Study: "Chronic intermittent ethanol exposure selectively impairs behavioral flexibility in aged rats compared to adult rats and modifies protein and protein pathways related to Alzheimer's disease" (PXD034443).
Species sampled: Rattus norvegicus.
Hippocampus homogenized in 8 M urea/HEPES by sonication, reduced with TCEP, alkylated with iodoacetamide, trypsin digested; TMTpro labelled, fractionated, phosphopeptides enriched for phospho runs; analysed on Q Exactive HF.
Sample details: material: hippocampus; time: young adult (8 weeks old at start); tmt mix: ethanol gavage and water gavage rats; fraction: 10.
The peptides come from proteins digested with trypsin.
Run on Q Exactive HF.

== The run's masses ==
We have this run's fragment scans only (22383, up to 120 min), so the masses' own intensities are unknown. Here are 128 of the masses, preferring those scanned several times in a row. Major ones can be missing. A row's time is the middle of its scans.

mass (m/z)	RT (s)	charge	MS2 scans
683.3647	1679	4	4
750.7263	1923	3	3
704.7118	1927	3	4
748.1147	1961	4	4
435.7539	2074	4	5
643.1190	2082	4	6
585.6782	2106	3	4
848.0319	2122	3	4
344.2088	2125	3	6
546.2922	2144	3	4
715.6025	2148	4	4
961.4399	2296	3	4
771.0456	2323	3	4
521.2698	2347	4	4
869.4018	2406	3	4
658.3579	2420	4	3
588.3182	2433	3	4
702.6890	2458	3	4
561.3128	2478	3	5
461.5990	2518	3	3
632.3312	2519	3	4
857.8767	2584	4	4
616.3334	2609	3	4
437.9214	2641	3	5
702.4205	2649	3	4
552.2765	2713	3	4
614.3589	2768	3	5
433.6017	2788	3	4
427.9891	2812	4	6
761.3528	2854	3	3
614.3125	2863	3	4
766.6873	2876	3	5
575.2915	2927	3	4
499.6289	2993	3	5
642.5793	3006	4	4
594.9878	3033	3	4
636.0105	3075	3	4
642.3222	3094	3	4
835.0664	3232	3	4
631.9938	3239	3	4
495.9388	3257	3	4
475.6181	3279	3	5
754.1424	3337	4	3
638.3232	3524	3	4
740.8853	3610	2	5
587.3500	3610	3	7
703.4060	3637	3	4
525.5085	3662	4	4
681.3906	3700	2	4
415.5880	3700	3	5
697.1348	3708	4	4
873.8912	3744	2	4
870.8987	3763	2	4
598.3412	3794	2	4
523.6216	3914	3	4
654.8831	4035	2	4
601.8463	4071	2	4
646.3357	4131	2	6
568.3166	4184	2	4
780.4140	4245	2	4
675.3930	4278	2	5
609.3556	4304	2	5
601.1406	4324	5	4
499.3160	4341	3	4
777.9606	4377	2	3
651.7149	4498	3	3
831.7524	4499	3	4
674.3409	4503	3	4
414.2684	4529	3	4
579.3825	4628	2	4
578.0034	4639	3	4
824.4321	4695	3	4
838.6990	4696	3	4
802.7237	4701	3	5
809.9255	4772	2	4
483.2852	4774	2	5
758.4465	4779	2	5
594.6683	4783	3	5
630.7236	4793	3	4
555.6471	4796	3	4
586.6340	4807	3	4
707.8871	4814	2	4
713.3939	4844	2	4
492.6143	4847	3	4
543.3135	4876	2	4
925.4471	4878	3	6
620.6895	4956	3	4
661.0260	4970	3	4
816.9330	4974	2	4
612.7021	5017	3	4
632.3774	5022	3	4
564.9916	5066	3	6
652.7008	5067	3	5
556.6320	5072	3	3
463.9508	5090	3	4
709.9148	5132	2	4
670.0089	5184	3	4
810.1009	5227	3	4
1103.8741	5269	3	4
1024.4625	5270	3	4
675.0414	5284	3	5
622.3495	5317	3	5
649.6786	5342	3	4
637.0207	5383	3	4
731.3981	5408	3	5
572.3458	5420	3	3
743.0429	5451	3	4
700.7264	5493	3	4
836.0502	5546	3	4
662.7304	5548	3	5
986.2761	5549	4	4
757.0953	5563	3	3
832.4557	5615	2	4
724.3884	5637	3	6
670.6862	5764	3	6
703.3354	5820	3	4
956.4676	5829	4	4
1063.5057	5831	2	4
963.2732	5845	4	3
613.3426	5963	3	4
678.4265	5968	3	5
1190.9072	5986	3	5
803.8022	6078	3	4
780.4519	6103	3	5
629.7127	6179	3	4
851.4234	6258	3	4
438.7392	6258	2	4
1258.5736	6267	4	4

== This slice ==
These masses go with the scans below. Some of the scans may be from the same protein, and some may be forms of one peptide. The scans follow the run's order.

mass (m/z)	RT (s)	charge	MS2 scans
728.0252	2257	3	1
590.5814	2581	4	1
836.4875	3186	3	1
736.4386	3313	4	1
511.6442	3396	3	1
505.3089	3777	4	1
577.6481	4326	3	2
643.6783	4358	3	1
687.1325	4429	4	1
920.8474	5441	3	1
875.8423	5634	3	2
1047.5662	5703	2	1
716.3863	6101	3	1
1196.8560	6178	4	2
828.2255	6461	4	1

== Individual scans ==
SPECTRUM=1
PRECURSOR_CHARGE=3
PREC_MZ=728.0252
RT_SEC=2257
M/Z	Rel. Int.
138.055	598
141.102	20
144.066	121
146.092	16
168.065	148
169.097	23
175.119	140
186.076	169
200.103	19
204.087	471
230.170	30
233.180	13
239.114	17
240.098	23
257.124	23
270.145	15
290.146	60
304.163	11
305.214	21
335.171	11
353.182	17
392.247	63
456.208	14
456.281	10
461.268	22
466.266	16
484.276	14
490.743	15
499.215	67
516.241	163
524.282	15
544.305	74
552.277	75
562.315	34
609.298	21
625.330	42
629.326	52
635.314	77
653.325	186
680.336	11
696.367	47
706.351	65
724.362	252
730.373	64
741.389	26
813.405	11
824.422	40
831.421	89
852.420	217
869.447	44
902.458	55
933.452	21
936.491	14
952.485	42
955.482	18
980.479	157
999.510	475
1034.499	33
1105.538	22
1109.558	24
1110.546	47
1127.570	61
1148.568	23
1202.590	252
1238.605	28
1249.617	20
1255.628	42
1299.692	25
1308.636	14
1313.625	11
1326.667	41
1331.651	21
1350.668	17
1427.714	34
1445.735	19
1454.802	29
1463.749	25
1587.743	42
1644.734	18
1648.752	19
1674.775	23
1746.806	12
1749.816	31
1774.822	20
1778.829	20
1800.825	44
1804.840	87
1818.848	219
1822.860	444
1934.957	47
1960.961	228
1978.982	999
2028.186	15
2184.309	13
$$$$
Candidate: (tmtpro)-SC(cam)TAQQPATTLPEDR plus O-linked sugar of composition HexNAc1 (+203.079 Da), site not determined (0.90)
Protein: Protein piccolo (Pclo, Q9JKS6)
Assigned peaks:
ion	m/z
y1	175.119
y2	290.146
y4	516.241
y5	629.326
y6	730.373
y7	831.421
y8	902.458
y9	999.510
y10	1127.570
y11	1255.628
y12	1326.667
y13	1427.714
y14	1587.743
b1	392.247
b2	552.277
b3	653.325
b4	724.362
b5	852.420
b6	980.479
b8	1148.568
b9	1249.617
b10	1350.668
b11	1463.749
y4-NH3	499.215
y7-H2O	813.405
y10-H2O	1109.558
y10-NH3	1110.546
y11-NH3	1238.605
b3-H2O	635.314
b4-H2O	706.351
b11-H2O	1445.735
a2	524.282
a3	625.330
a4	696.367
a5	824.422
a6	952.485
HexNAc fragment oxonium	138.055
HexNAc fragment oxonium	144.066
HexNAc-2H2O oxonium	168.065
HexNAc-H2O oxonium	186.076
HexNAc oxonium	204.087
Y0	1978.982
internal PA-CO	141.102
internal PA	169.097
internal AQ	200.103
internal QQ	257.124
internal PAT	270.145
internal PATTL	484.276
whole tag	305.214

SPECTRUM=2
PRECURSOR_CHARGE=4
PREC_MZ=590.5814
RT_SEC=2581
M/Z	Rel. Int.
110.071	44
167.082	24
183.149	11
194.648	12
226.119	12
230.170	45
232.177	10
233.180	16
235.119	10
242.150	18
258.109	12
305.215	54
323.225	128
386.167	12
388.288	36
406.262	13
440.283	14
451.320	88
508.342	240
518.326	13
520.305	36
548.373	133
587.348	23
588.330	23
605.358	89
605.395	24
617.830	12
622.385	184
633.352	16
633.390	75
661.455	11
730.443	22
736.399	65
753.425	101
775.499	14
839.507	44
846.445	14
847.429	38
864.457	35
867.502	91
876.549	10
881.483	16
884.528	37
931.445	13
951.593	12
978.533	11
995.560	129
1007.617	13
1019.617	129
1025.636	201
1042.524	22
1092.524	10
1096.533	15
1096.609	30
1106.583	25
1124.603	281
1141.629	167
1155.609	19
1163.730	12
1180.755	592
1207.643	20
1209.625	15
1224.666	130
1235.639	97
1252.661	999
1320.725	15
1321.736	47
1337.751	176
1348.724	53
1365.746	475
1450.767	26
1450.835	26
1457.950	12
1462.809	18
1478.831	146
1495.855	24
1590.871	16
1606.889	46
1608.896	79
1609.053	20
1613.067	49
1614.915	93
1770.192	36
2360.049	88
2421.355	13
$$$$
Candidate: (tmtpro)-PLSQHQEQILQMNGK(tmtpro) (0.99)
Protein: Protein piccolo (Pclo, Q9JKS6)
Assigned peaks:
ion	m/z
y1	451.320
y2	508.342
y3	622.385
y4	753.425
y5	881.483
b4	730.443
b5	867.502
b6	995.560
b7	1124.603
b8	1252.661
b9	1365.746
b10	1478.831
b11	1606.889
y3-NH3	605.358
y4-NH3	736.399
y5-NH3	864.457
b6-NH3	978.533
b7-H2O	1106.583
b8-NH3	1235.639
b8-H2O^2	617.830
b9-NH3	1348.724
a5	839.507
a7	1096.609
a8	1224.666
a9	1337.751
a10	1450.835
internal QI	242.150
internal QE	258.109
internal QEQ	386.167
Imm-H	110.071
whole tag	305.215

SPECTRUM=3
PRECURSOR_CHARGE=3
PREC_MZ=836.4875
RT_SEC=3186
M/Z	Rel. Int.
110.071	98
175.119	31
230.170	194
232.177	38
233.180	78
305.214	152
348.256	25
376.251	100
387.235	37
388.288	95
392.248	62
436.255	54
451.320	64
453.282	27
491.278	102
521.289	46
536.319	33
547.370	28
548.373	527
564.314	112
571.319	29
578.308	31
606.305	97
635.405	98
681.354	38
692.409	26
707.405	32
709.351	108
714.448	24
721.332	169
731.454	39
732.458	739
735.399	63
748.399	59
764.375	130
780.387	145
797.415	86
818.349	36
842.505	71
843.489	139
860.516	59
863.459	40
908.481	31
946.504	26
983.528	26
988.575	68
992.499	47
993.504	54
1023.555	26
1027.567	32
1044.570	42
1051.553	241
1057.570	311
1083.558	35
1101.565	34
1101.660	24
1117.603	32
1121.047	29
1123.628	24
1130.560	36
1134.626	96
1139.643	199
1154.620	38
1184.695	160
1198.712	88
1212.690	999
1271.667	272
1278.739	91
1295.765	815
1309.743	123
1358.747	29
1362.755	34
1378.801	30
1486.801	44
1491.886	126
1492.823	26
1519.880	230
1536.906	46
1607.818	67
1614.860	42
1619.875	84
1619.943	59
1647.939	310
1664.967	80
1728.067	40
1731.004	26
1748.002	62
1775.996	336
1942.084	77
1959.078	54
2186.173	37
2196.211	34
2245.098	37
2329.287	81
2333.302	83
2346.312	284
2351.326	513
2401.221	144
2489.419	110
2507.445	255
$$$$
Candidate: (tmtpro)-SEGMAK(tmtpro)PPLQQPSPK(tmtpro) (0.99)
Protein: Protein piccolo (Pclo, Q9JKS6)
Assigned peaks:
ion	m/z
y1	451.320
y2	548.373
y3	635.405
y4	732.458
y5	860.516
y6	988.575
y7	1101.660
y8	1198.712
y9	1295.765
y10	1728.067
b1	392.248
b2	521.289
b3	578.308
b4	709.351
b5	780.387
b6	1212.690
b7	1309.743
b9	1519.880
b10	1647.939
b11	1775.996
y4-H2O	714.448
y5-H2O	842.505
y5-NH3	843.489
y9-NH3	1278.739
b13-H2O	1942.084
a4	681.354
a6	1184.695
a9	1491.886
a10	1619.943
a11	1748.002
p	2507.445
internal PPLQ	436.255
internal PPLQQ	564.314
internal GMAK(tmtpro)	692.409
whole tag	305.214

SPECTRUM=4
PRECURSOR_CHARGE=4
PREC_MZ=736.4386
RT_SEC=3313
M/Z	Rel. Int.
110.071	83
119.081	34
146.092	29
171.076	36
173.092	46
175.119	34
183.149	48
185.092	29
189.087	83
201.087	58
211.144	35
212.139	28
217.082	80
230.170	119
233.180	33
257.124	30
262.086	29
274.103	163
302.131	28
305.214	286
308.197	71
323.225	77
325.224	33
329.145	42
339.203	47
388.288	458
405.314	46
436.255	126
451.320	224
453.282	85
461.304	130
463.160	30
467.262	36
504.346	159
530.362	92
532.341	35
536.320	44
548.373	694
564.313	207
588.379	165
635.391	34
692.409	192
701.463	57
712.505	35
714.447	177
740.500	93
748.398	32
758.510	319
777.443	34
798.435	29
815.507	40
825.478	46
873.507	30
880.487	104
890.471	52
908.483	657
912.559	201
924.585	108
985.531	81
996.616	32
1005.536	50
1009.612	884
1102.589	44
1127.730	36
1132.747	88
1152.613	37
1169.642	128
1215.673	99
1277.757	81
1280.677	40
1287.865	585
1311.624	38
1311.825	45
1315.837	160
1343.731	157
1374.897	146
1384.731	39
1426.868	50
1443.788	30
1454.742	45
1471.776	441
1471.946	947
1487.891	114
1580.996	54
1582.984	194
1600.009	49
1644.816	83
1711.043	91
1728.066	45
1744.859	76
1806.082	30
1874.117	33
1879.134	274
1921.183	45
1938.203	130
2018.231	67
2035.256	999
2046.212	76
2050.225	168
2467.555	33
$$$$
Compared with scan 3, this peptide measures about 435.28 Da heavier. Shared peaks include scan 3's y1 and y2. Shifted by that mass: that scan's b5 to 1215.673 (b9 here).
Candidate: SEGMAK(tmtpro)PPLQQPSPK(tmtpro)PIPK(tmtpro) (0.99)
Protein: Protein piccolo (Pclo, Q9JKS6)
Assigned peaks:
ion	m/z
y1	451.320
y2	548.373
y4	758.510
y6	1287.865
y7	1374.897
y8	1471.946
y9	1600.009
y10	1728.066
y12	1938.203
y13	2035.256
y14	2467.555
b2	217.082
b3	274.103
b6	908.483
b7	1005.536
b8	1102.589
b9	1215.673
b10	1343.731
y2-H2O	530.362
y4-H2O	740.500
y9-NH3	1582.984
y10-NH3	1711.043
y11-NH3^2	912.559
y12-NH3	1921.183
y13-NH3	2018.231
y13-NH3^2	1009.612
b6-H2O	890.471
a2	189.087
a6	880.487
internal PL-CO	183.149
internal PS	185.092
internal PL	211.144
internal QQ	257.124
internal PPL	308.197
internal PLQ	339.203
internal PPLQ	436.255
internal PLQQ	467.262
internal AK(tmtpro)	504.346
internal PPLQQ	564.313
internal MAK(tmtpro)	635.391
internal GMAK(tmtpro)	692.409
internal PSPK(tmtpro)	714.447
internal PSPK(tmtpro)PI	924.585
whole tag	305.214

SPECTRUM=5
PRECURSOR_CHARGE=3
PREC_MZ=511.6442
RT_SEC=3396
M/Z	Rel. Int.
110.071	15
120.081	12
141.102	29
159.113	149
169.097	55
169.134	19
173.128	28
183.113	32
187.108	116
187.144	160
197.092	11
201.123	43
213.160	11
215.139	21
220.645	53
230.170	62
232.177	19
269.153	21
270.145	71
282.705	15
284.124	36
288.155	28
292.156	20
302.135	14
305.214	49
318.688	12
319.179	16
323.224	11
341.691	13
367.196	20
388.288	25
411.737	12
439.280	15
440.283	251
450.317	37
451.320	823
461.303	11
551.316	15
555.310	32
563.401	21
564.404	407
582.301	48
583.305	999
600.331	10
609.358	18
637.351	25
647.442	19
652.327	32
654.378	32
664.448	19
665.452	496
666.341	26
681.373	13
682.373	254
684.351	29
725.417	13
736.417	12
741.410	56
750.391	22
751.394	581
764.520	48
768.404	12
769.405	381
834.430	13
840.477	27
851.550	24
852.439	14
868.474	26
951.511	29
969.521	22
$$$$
Candidate: (tmtpro)-YDVSVTLK(tmtpro) (0.99)
Protein: Sodium channel regulatory subunit beta-2 (Scn2b, P54900)
Assigned peaks:
ion	m/z
y1	451.320
y2	564.404
y2^2	282.705
y3	665.452
y4	764.520
y5	851.550
b2	583.305
b3	682.373
b4	769.405
b5	868.474
b6	969.521
y3-H2O	647.442
b4-H2O	751.394
b6-H2O	951.511
a1	440.283
a2	555.310
a3	654.378
a4	741.410
a5	840.477
internal VS-CO	159.113
internal VS-H2O	169.097
internal VT-CO	173.128
internal VT-H2O	183.113
internal VS	187.108
internal TL-CO	187.144
internal VT	201.123
internal TL	215.139
internal SVT-H2O	270.145
internal DVS-H2O	284.124
internal SVT	288.155
internal DVS	302.135
whole tag	305.214

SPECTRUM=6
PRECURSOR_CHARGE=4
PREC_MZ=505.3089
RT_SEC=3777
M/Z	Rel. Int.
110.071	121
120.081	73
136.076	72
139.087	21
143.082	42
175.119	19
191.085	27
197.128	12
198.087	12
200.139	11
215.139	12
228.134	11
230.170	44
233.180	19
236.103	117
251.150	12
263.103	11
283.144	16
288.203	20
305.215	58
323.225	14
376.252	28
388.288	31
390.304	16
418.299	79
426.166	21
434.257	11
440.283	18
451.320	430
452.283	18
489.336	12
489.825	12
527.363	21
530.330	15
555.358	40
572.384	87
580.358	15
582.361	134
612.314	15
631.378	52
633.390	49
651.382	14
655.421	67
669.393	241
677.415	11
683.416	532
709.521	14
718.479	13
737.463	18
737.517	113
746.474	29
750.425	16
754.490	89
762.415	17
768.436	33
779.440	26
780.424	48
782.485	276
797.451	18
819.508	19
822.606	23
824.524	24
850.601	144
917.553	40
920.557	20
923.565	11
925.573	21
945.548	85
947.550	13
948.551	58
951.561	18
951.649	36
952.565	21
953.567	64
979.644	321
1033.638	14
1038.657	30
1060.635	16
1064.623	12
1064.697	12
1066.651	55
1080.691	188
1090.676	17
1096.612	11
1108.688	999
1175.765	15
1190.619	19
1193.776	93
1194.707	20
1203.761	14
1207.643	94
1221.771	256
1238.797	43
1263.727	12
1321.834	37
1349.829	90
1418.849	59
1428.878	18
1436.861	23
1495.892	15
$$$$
Candidate: (tmtpro)-K(tmtpro)LEELQSMK(tmtpro) (0.99)
Protein: Protein piccolo (Pclo, Q9JKS6)
Assigned peaks:
ion	m/z
y1	451.320
y2	582.361
y3	669.393
y4	797.451
b1	737.517
b2	850.601
b3	979.644
b4	1108.688
b5	1221.771
b6	1349.829
b7	1436.861
y3-H2O	651.382
y4-H2O	779.440
y4-NH3	780.424
b4-H2O	1090.676
b5-H2O	1203.761
b7-H2O	1418.849
a1	709.521
a2	822.606
a3	951.649
a4	1080.691
a5	1193.776
a6	1321.834
whole tag	305.215

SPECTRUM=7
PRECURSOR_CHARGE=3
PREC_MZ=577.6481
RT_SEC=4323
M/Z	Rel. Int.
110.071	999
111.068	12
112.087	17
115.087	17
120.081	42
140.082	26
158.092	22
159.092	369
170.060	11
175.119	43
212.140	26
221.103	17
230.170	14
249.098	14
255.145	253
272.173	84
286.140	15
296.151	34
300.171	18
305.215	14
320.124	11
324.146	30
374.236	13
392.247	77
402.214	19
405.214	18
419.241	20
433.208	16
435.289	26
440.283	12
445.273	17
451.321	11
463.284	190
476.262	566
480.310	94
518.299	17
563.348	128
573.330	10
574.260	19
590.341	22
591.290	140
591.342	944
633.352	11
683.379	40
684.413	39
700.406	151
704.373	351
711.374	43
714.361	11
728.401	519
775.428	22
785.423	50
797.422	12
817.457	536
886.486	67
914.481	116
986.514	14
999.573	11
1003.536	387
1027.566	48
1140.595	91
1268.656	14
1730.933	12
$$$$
Candidate: (tmtpro)-SAQHWLLDGFPR (0.99)
Protein: Adenylate kinase 4, mitochondrial (Ak4, Q9WUS0)
Assigned peaks:
ion	m/z
y1	175.119
y2	272.173
y3	419.241
y4	476.262
y5	591.290
y5^2	296.151
y6	704.373
y7	817.457
y8	1003.536
y9	1140.595
y10	1268.656
b1	392.247
b2	463.284
b3	591.342
b4	728.401
b5	914.481
b6	1027.566
y1-NH3	158.092
y2-NH3	255.145
y3-NH3	402.214
y5-NH3	574.260
y8-NH3	986.514
b2-H2O	445.273
b3-H2O	573.330
b4-NH3	711.374
a2	435.289
a3	563.348
a4	700.406
a5	886.486
a6	999.573
p	1730.933
internal LDG	286.140
internal WL	300.171
internal DGF	320.124
internal HW	324.146
internal LDGF	433.208
Imm-H	110.071
Imm-R-NH3	112.087
Imm-F	120.081
Imm-W	159.092
whole tag	305.215

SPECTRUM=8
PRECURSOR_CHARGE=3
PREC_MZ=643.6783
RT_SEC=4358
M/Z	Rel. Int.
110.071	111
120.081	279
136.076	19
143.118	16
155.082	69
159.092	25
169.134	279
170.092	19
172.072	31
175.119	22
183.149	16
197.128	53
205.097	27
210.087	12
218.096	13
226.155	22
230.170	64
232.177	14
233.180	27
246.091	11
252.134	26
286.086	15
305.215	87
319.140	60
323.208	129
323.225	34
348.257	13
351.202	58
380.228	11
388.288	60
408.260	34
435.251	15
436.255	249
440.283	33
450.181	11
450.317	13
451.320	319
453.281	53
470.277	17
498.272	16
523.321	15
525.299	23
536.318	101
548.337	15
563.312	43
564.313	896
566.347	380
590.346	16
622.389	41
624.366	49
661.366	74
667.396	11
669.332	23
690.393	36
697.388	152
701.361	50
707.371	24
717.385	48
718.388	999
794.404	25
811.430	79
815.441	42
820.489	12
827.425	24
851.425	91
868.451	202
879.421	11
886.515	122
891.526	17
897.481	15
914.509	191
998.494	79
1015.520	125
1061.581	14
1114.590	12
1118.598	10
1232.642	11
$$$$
Candidate: (tmtpro)-MQPGPVFGNMDK(tmtpro) (0.99)
Protein: Lectin, mannose-binding 2-like (Lman2l, A0A8I6G604)
Assigned peaks:
ion	m/z
y1	451.320
y2	566.347
y3	697.388
y4	811.430
y5	868.451
y6	1015.520
y7	1114.590
b1	436.255
b2	564.313
b3	661.366
b4	718.388
b5	815.441
b6	914.509
b7	1061.581
b8	1118.598
b9	1232.642
y2-H2O	548.337
y4-NH3	794.404
y5-NH3	851.425
y6-NH3	998.494
b4-NH3	701.361
b6-NH3	897.481
a1	408.260
a2	536.318
a4	690.393
a6	886.515
internal PG	155.082
internal PV-CO	169.134
internal GN	172.072
internal PV	197.128
internal FG	205.097
internal NM-CO	218.096
internal NM	246.091
internal PGP	252.134
internal FGN	319.140
internal PGPV	351.202
internal FGNM	450.181
internal PGPVF	498.272
Imm-F	120.081
whole tag	305.215

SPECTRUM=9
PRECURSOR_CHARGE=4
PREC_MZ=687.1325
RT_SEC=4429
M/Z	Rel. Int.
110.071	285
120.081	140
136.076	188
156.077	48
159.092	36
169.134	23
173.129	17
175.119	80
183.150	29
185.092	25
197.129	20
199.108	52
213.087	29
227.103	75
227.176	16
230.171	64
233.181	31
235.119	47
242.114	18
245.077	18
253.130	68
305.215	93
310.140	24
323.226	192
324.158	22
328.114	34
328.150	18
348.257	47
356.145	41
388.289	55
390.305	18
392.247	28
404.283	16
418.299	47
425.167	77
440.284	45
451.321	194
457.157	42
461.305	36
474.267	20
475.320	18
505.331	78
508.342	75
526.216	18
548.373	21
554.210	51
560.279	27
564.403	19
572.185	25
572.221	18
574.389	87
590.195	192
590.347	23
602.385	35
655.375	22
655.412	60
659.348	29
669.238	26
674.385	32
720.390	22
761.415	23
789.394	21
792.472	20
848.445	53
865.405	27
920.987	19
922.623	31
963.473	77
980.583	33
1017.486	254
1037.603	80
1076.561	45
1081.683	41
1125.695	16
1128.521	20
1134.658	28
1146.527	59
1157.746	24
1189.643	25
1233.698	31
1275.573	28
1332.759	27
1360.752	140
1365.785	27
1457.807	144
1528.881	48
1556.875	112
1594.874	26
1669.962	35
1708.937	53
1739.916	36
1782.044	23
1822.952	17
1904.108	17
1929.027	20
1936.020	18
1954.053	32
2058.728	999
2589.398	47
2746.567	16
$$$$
Candidate: no confident match

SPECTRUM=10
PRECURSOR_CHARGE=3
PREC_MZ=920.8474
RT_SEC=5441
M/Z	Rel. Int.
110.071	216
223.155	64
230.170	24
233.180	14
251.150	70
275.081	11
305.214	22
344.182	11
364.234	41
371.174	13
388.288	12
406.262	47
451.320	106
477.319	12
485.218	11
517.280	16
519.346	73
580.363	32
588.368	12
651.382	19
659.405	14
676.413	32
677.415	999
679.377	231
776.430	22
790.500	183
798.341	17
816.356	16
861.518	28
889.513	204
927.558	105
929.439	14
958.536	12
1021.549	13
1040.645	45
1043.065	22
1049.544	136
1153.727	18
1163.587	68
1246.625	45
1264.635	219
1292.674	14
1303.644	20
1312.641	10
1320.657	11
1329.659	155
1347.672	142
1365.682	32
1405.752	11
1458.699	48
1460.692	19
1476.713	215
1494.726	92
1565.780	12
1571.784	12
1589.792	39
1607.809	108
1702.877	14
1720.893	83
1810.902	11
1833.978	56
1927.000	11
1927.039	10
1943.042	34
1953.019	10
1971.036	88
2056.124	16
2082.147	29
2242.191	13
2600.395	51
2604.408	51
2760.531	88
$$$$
Candidate: (tmtpro)-TIC(cam)PLC(cam)NTTELLLHIPEK(tmtpro) (0.99)
Protein: Protein piccolo (Pclo, Q9JKS6)
Assigned peaks:
ion	m/z
y1	451.320
y2	580.363
y3	677.415
y4	790.500
y5	927.558
y6	1040.645
y7	1153.727
y15	2082.147
y16	2242.191
b1	406.262
b2	519.346
b3	679.377
b4	776.430
b5	889.513
b6	1049.544
b7	1163.587
b8	1264.635
b9	1365.682
b10	1494.726
b11	1607.809
b12	1720.893
b13	1833.978
b14	1971.036
y3-H2O	659.405
b8-H2O	1246.625
b9-H2O	1347.672
b10-H2O	1476.713
b11-H2O	1589.792
b12-H2O	1702.877
b14-H2O	1953.019
a3	651.382
a5	861.518
a6	1021.549
a14	1943.042
p	2760.531
internal LH-CO	223.155
internal LH	251.150
internal C(cam)N	275.081
internal TEL	344.182
internal LLH	364.234
internal IC(cam)P	371.174
internal LLLH	477.319
internal PLC(cam)N	485.218
Imm-H	110.071
whole tag	305.214

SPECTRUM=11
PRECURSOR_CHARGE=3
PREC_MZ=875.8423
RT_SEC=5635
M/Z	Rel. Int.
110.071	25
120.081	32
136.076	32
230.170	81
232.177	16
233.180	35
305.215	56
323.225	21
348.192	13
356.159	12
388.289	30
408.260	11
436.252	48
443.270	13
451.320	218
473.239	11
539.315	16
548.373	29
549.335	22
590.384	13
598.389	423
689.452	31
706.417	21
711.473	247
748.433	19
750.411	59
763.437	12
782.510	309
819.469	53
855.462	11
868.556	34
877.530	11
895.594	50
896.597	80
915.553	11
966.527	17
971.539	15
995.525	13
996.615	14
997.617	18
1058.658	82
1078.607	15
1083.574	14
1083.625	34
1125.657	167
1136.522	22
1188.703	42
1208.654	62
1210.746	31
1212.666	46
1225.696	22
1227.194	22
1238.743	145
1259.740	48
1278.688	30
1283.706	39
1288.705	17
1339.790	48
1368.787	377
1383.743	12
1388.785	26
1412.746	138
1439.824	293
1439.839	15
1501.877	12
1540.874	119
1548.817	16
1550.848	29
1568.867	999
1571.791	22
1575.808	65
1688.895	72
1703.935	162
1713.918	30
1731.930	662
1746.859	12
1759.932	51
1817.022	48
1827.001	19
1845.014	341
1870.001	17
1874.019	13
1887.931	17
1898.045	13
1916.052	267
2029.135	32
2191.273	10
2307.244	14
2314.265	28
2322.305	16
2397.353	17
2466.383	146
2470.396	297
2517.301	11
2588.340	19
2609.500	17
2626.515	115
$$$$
Candidate: (tmtpro)-MK(tmtpro)QELEAEYLAIFK(tmtpro) (0.99)
Protein: Sorting nexin (Snx6, F7FPM8)
Assigned peaks:
ion	m/z
y1	451.320
y2	598.389
y3	711.473
y4	782.510
y5	895.594
y6	1058.658
b1	436.252
b2	868.556
b3	996.615
b4	1125.657
b5	1238.743
b8-NH3	1550.848
b10-NH3	1827.001
a1	408.260
a5	1210.746
internal YLA	348.192
Imm-F	120.081
Imm-Y	136.076
whole tag	305.215

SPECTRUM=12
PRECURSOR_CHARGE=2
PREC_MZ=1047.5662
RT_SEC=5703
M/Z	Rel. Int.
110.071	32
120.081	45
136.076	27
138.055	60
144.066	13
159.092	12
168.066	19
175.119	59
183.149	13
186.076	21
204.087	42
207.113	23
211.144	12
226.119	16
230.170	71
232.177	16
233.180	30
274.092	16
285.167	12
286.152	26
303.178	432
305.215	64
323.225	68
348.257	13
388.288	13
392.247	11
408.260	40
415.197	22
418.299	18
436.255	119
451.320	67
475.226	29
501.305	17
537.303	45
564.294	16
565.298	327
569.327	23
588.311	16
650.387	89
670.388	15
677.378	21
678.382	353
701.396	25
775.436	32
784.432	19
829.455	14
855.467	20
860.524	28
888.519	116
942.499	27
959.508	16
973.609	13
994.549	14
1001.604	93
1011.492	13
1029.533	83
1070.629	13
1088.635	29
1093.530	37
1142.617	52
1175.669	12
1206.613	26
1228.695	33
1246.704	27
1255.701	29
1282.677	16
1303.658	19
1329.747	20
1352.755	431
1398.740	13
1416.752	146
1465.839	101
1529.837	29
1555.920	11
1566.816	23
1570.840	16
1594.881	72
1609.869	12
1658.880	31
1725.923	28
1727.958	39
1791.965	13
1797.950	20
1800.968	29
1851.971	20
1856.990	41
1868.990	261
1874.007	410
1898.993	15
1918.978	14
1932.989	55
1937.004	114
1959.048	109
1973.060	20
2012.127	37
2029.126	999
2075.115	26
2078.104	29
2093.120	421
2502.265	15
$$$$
Candidate: (tmtpro)-MELPIISSAM(ox)LIGDQR (0.99)
Protein: Long-chain-fatty-acid--CoA ligase ACSBG1 (Acsbg1, Q924N5)
Assigned peaks:
ion	m/z
y1	175.119
y2	303.178
y4	475.226
y5	588.311
y6	701.396
y10	1093.530
y11	1206.613
y13	1416.752
y14	1529.837
y15	1658.880
b1	436.255
b2	565.298
b3	678.382
b4	775.436
b5	888.519
b6	1001.604
b7	1088.635
b8	1175.669
b9	1246.704
b14	1791.965
y2-H2O	285.167
y2-NH3	286.152
y7-CH4SO	784.432
y8-CH4SO	855.467
y9-CH4SO	942.499
y10-CH4SO	1029.533
y11-CH4SO	1142.617
y12-CH4SO	1255.701
y13-CH4SO	1352.755
y13-H2O	1398.740
y14-CH4SO	1465.839
y15-CH4SO	1594.881
b7-H2O	1070.629
b9-H2O	1228.695
b10-CH4SO	1329.747
b12-CH4SO	1555.920
b14-CH4SO	1727.958
a1	408.260
a2	537.303
a3	650.387
a5	860.524
a6	973.609
internal PIISSA	569.327
whole tag	305.215

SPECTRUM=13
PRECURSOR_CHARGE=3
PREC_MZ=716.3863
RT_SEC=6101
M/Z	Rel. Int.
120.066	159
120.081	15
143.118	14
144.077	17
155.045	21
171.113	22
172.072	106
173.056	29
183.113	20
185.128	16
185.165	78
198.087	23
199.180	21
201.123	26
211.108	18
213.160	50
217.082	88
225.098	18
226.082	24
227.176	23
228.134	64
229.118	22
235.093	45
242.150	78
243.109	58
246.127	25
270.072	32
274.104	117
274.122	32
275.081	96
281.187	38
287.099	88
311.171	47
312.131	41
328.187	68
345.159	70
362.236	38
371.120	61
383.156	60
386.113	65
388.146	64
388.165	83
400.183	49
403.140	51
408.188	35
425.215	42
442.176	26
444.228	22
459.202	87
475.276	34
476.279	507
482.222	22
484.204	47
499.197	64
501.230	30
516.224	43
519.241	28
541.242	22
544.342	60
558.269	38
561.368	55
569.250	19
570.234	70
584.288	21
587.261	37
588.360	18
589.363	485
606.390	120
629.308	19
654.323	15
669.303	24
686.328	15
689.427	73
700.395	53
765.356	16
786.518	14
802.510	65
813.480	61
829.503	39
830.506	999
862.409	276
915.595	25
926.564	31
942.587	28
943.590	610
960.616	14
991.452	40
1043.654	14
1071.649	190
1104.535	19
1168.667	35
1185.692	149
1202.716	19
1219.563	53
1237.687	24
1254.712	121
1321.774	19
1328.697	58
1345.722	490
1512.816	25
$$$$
Candidate: (tmtpro)-GNLQLLQNC(cam)LAVLNGDT (0.99)
Protein: Sorting nexin (Snx6, F7FPM8)
Assigned peaks:
ion	m/z
y1	120.066
y2	235.093
y5	519.241
b1	362.236
b2	476.279
b3	589.363
b5	830.506
b6	943.590
b7	1071.649
b8	1185.692
b9	1345.722
y2-H2O	217.082
y3-H2O	274.104
y4-H2O	388.146
y5-H2O	501.230
b4-NH3	700.395
b5-NH3	813.480
b6-NH3	926.564
b8-NH3	1168.667
b9-NH3	1328.697
b11-NH3	1512.816
a3	561.368
a5	802.510
a6	915.595
a7	1043.654
internal AV-CO	143.118
internal NG-CO	144.077
internal AV	171.113
internal NG	172.072
internal GD	173.056
internal LA	185.128
internal VL-CO	185.165
internal LL-CO	199.180
internal VL	213.160
internal LL	227.176
internal NL	228.134
internal LQ	242.150
internal QN	243.109
internal C(cam)L-CO	246.127
internal C(cam)L	274.122
internal NC(cam)	275.081
internal NGD	287.099
internal C(cam)LA	345.159
internal NC(cam)L	388.165
internal LNGD	400.183
internal QNC(cam)	403.140
internal C(cam)LAV	444.228
internal NC(cam)LA	459.202
internal LQNC(cam)	516.224

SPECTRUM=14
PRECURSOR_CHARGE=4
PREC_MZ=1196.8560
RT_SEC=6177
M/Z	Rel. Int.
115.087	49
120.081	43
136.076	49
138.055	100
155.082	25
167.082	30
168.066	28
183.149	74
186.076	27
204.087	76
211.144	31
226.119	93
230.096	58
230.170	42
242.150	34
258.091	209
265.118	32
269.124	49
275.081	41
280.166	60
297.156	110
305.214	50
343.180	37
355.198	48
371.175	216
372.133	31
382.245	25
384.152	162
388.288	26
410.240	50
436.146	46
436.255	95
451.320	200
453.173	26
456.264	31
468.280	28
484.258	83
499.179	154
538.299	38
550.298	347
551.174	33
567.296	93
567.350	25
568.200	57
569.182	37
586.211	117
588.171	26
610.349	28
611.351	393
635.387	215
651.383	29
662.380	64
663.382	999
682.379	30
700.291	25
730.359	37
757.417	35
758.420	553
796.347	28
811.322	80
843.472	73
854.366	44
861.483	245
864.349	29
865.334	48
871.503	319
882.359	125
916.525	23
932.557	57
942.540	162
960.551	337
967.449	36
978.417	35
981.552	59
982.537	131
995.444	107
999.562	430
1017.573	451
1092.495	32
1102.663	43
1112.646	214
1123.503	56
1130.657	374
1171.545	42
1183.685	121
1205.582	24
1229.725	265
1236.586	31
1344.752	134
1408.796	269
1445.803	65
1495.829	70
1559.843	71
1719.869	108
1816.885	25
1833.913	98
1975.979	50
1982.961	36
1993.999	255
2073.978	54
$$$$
Candidate: (tmtpro)-MNIPTVGIVDTNC(cam)NPC(cam)LITYPIPGNDDSPQAIQLFC(cam)K(tmtpro) (0.99)
Protein: Mitochondrial ribosomal protein S2 (Mrps2, A0ABK0L579)
Assigned peaks:
ion	m/z
y1	451.320
y2	611.351
y3	758.420
y4	871.503
y5	999.562
y6	1112.646
y7	1183.685
y9	1408.796
y10	1495.829
y15	1993.999
b1	436.255
b2	550.298
b3	663.382
b5	861.483
b6	960.551
b7	1017.573
b8	1130.657
b9	1229.725
b10	1344.752
b11	1445.803
b12	1559.843
b13	1719.869
b14	1833.913
y5-NH3	982.537
y15-H2O	1975.979
b5-H2O	843.472
b6-H2O	942.540
b14-NH3	1816.885
b16-NH3	2073.978
a3	635.387
a6	932.557
a8	1102.663
internal PG	155.082
internal IP-CO	183.149
internal IP	211.144
internal PQ	226.119
internal PC(cam)-CO	230.096
internal IQ	242.150
internal PC(cam)	258.091
internal TY	265.118
internal PGN	269.124
internal NC(cam)	275.081
internal PQA	297.156
internal PTVG	355.198
internal PC(cam)L	371.175
internal C(cam)NP	372.133
internal PGND	384.152
internal PQAI	410.240
internal PTVGI	468.280
internal PC(cam)LI	484.258
internal PGNDD	499.179
internal PQAIQ	538.299
internal PTVGIV	567.350
internal PGNDDS	586.211
internal PQAIQL	651.383
Imm-F	120.081
Imm-Y	136.076
whole tag	305.214

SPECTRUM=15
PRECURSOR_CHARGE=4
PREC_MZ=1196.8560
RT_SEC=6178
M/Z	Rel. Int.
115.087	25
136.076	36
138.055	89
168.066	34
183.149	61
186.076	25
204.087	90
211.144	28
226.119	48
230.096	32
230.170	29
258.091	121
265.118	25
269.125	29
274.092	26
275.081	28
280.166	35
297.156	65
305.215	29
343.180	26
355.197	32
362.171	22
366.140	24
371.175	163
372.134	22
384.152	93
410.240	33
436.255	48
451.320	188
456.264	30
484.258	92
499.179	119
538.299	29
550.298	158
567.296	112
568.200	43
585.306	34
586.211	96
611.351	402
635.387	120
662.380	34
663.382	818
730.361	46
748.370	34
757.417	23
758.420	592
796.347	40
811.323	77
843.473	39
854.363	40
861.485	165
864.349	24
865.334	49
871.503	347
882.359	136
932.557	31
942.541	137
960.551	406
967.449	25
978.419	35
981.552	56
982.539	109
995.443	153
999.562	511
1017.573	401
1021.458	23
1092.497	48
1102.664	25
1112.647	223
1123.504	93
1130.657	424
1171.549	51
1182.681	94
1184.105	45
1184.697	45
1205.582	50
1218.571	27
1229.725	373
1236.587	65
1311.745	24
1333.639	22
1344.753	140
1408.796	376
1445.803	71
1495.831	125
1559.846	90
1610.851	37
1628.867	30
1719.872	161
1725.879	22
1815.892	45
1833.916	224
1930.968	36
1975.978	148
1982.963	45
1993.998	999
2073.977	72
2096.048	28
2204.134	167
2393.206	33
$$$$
Same precursor as scan 14 and at about the same time. Recurring here: that scan's y2, y3, y4, y5, y6, y9, y10 and y15.
Candidate: (tmtpro)-MNIPTVGIVDTNC(cam)NPC(cam)LITYPIPGNDDSPQAIQLFC(cam)K(tmtpro) (0.99)
Protein: Mitochondrial ribosomal protein S2 (Mrps2, A0ABK0L579)
Assigned peaks:
ion	m/z
y1	451.320
y2	611.351
y3	758.420
y4	871.503
y5	999.562
y6	1112.647
y8	1311.745
y9	1408.796
y10	1495.831
y11	1610.851
y12	1725.879
y15	1993.998
y17	2204.134
y18^2	1184.105
b1	436.255
b2	550.298
b3	663.382
b5	861.485
b6	960.551
b7	1017.573
b8	1130.657
b9	1229.725
b10	1344.753
b11	1445.803
b12	1559.846
b13	1719.872
b14	1833.916
b15	1930.968
y5-NH3	982.539
y15-H2O	1975.978
b5-H2O	843.473
b6-H2O	942.541
b14-H2O	1815.892
b16-NH3	2073.977
a3	635.387
a6	932.557
a8	1102.664
internal IP-CO	183.149
internal IP	211.144
internal PQ	226.119
internal PC(cam)-CO	230.096
internal PC(cam)	258.091
internal TY	265.118
internal PGN	269.125
internal NC(cam)	275.081
internal PQA	297.156
internal PTVG	355.197
internal TYP	362.171
internal PC(cam)L	371.175
internal C(cam)NP	372.134
internal PGND	384.152
internal PQAI	410.240
internal PC(cam)LI	484.258
internal PGNDD	499.179
internal PQAIQ	538.299
internal PC(cam)LIT	585.306
internal PGNDDS	586.211
internal PC(cam)LITY	748.370
Imm-Y	136.076
whole tag	305.215

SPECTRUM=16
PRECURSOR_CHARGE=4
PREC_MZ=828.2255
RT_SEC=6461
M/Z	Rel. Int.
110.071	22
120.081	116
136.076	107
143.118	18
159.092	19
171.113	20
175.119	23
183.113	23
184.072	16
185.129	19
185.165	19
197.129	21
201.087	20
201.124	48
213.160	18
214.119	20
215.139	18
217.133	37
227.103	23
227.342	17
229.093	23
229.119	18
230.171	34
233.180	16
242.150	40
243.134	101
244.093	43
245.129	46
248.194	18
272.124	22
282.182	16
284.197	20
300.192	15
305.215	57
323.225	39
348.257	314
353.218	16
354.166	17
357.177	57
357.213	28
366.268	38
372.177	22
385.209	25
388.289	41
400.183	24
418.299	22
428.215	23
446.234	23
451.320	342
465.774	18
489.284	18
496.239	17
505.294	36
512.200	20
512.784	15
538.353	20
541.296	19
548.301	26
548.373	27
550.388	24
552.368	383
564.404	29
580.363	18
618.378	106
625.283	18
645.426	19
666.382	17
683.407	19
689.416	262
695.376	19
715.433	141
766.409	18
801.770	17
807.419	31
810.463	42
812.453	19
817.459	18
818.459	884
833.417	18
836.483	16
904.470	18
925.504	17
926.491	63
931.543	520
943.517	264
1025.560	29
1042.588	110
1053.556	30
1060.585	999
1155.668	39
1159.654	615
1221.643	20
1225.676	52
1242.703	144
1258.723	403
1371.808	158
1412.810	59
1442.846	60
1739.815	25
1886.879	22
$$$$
Candidate: (tmtpro)-AELAELEVVLALQDVGISLVNNYTK(tmtpro) (0.99)
Protein: Vacuolar protein sorting 13 homolog A (Vps13a, A0A8I5ZVN0)
Assigned peaks:
ion	m/z
y1	451.320
y2	552.368
y3	715.433
y5	943.517
y6	1042.588
y7	1155.668
y8	1242.703
y10	1412.810
b2	505.294
b3	618.378
b4	689.416
b5	818.459
b6	931.543
b7	1060.585
b8	1159.654
b9	1258.723
b10	1371.808
b11	1442.846
y4-NH3	812.453
y5-H2O	925.504
y5-NH3	926.491
y6-NH3	1025.560
y8-NH3	1225.676
a1	348.257
internal GI-CO	143.118
internal GI	171.113
internal IS-H2O	183.113
internal LA	185.129
internal VL-CO	185.165
internal AE	201.087
internal IS	201.124
internal VL	213.160
internal VN	214.119
internal EL-CO	215.139
internal NN	229.093
internal EV	229.119
internal LQ	242.150
internal EL	243.134
internal QD	244.093
internal DVG	272.124
internal SLV-H2O	282.182
internal VLA	284.197
internal SLV	300.192
internal ELE-H2O	354.166
internal LQD	357.177
internal VGIS	357.213
internal ELE	372.177
internal DVGI	385.209
internal QDVG	400.183
internal ALQD	428.215
Imm-Y	136.076
whole tag	305.215

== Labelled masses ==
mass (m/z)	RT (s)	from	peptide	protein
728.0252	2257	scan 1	(tmtpro)-SC(cam)TAQQPATTLPEDR, carrying O-linked sugar of composition HexNAc1 (+203.079 Da) at an undetermined site	Pclo
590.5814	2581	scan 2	(tmtpro)-PLSQHQEQILQMNGK(tmtpro)	Pclo
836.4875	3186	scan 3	(tmtpro)-SEGMAK(tmtpro)PPLQQPSPK(tmtpro)	Pclo
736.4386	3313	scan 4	SEGMAK(tmtpro)PPLQQPSPK(tmtpro)PIPK(tmtpro)	Pclo
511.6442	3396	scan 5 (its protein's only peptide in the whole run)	(tmtpro)-YDVSVTLK(tmtpro)	Scn2b (rests on one peptide)
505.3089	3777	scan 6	(tmtpro)-K(tmtpro)LEELQSMK(tmtpro)	Pclo
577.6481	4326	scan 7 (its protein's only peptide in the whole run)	(tmtpro)-SAQHWLLDGFPR	Ak4 (rests on one peptide)
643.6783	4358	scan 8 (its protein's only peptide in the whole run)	(tmtpro)-MQPGPVFGNMDK(tmtpro)	Lman2l (rests on one peptide)
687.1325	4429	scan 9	no label	-
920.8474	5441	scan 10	(tmtpro)-TIC(cam)PLC(cam)NTTELLLHIPEK(tmtpro)	Pclo
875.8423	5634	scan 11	(tmtpro)-MK(tmtpro)QELEAEYLAIFK(tmtpro)	Snx6
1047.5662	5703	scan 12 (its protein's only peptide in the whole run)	(tmtpro)-MELPIISSAM(ox)LIGDQR	Acsbg1 (rests on one peptide)
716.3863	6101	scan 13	(tmtpro)-GNLQLLQNC(cam)LAVLNGDT	Snx6
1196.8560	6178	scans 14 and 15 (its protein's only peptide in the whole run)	(tmtpro)-MNIPTVGIVDTNC(cam)NPC(cam)LITYPIPGNDDSPQAIQLFC(cam)K(tmtpro)	Mrps2 (rests on one peptide)
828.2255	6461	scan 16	(tmtpro)-AELAELEVVLALQDVGISLVNNYTK(tmtpro)	Vps13a

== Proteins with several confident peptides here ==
- Scans 1, 2, 3, 4, 6 and 10: 6 peptides of Protein piccolo (Pclo, Q9JKS6). These scans cover residues 199-217, 521-538, 2897-2911, 3201-3209 and 4418-4432 of its 5085 residues.
- Scans 11 and 13: 2 peptides of Sorting nexin (Snx6, F7FPM8). These scans cover residues 133-146 and 398-414 of its 414 residues.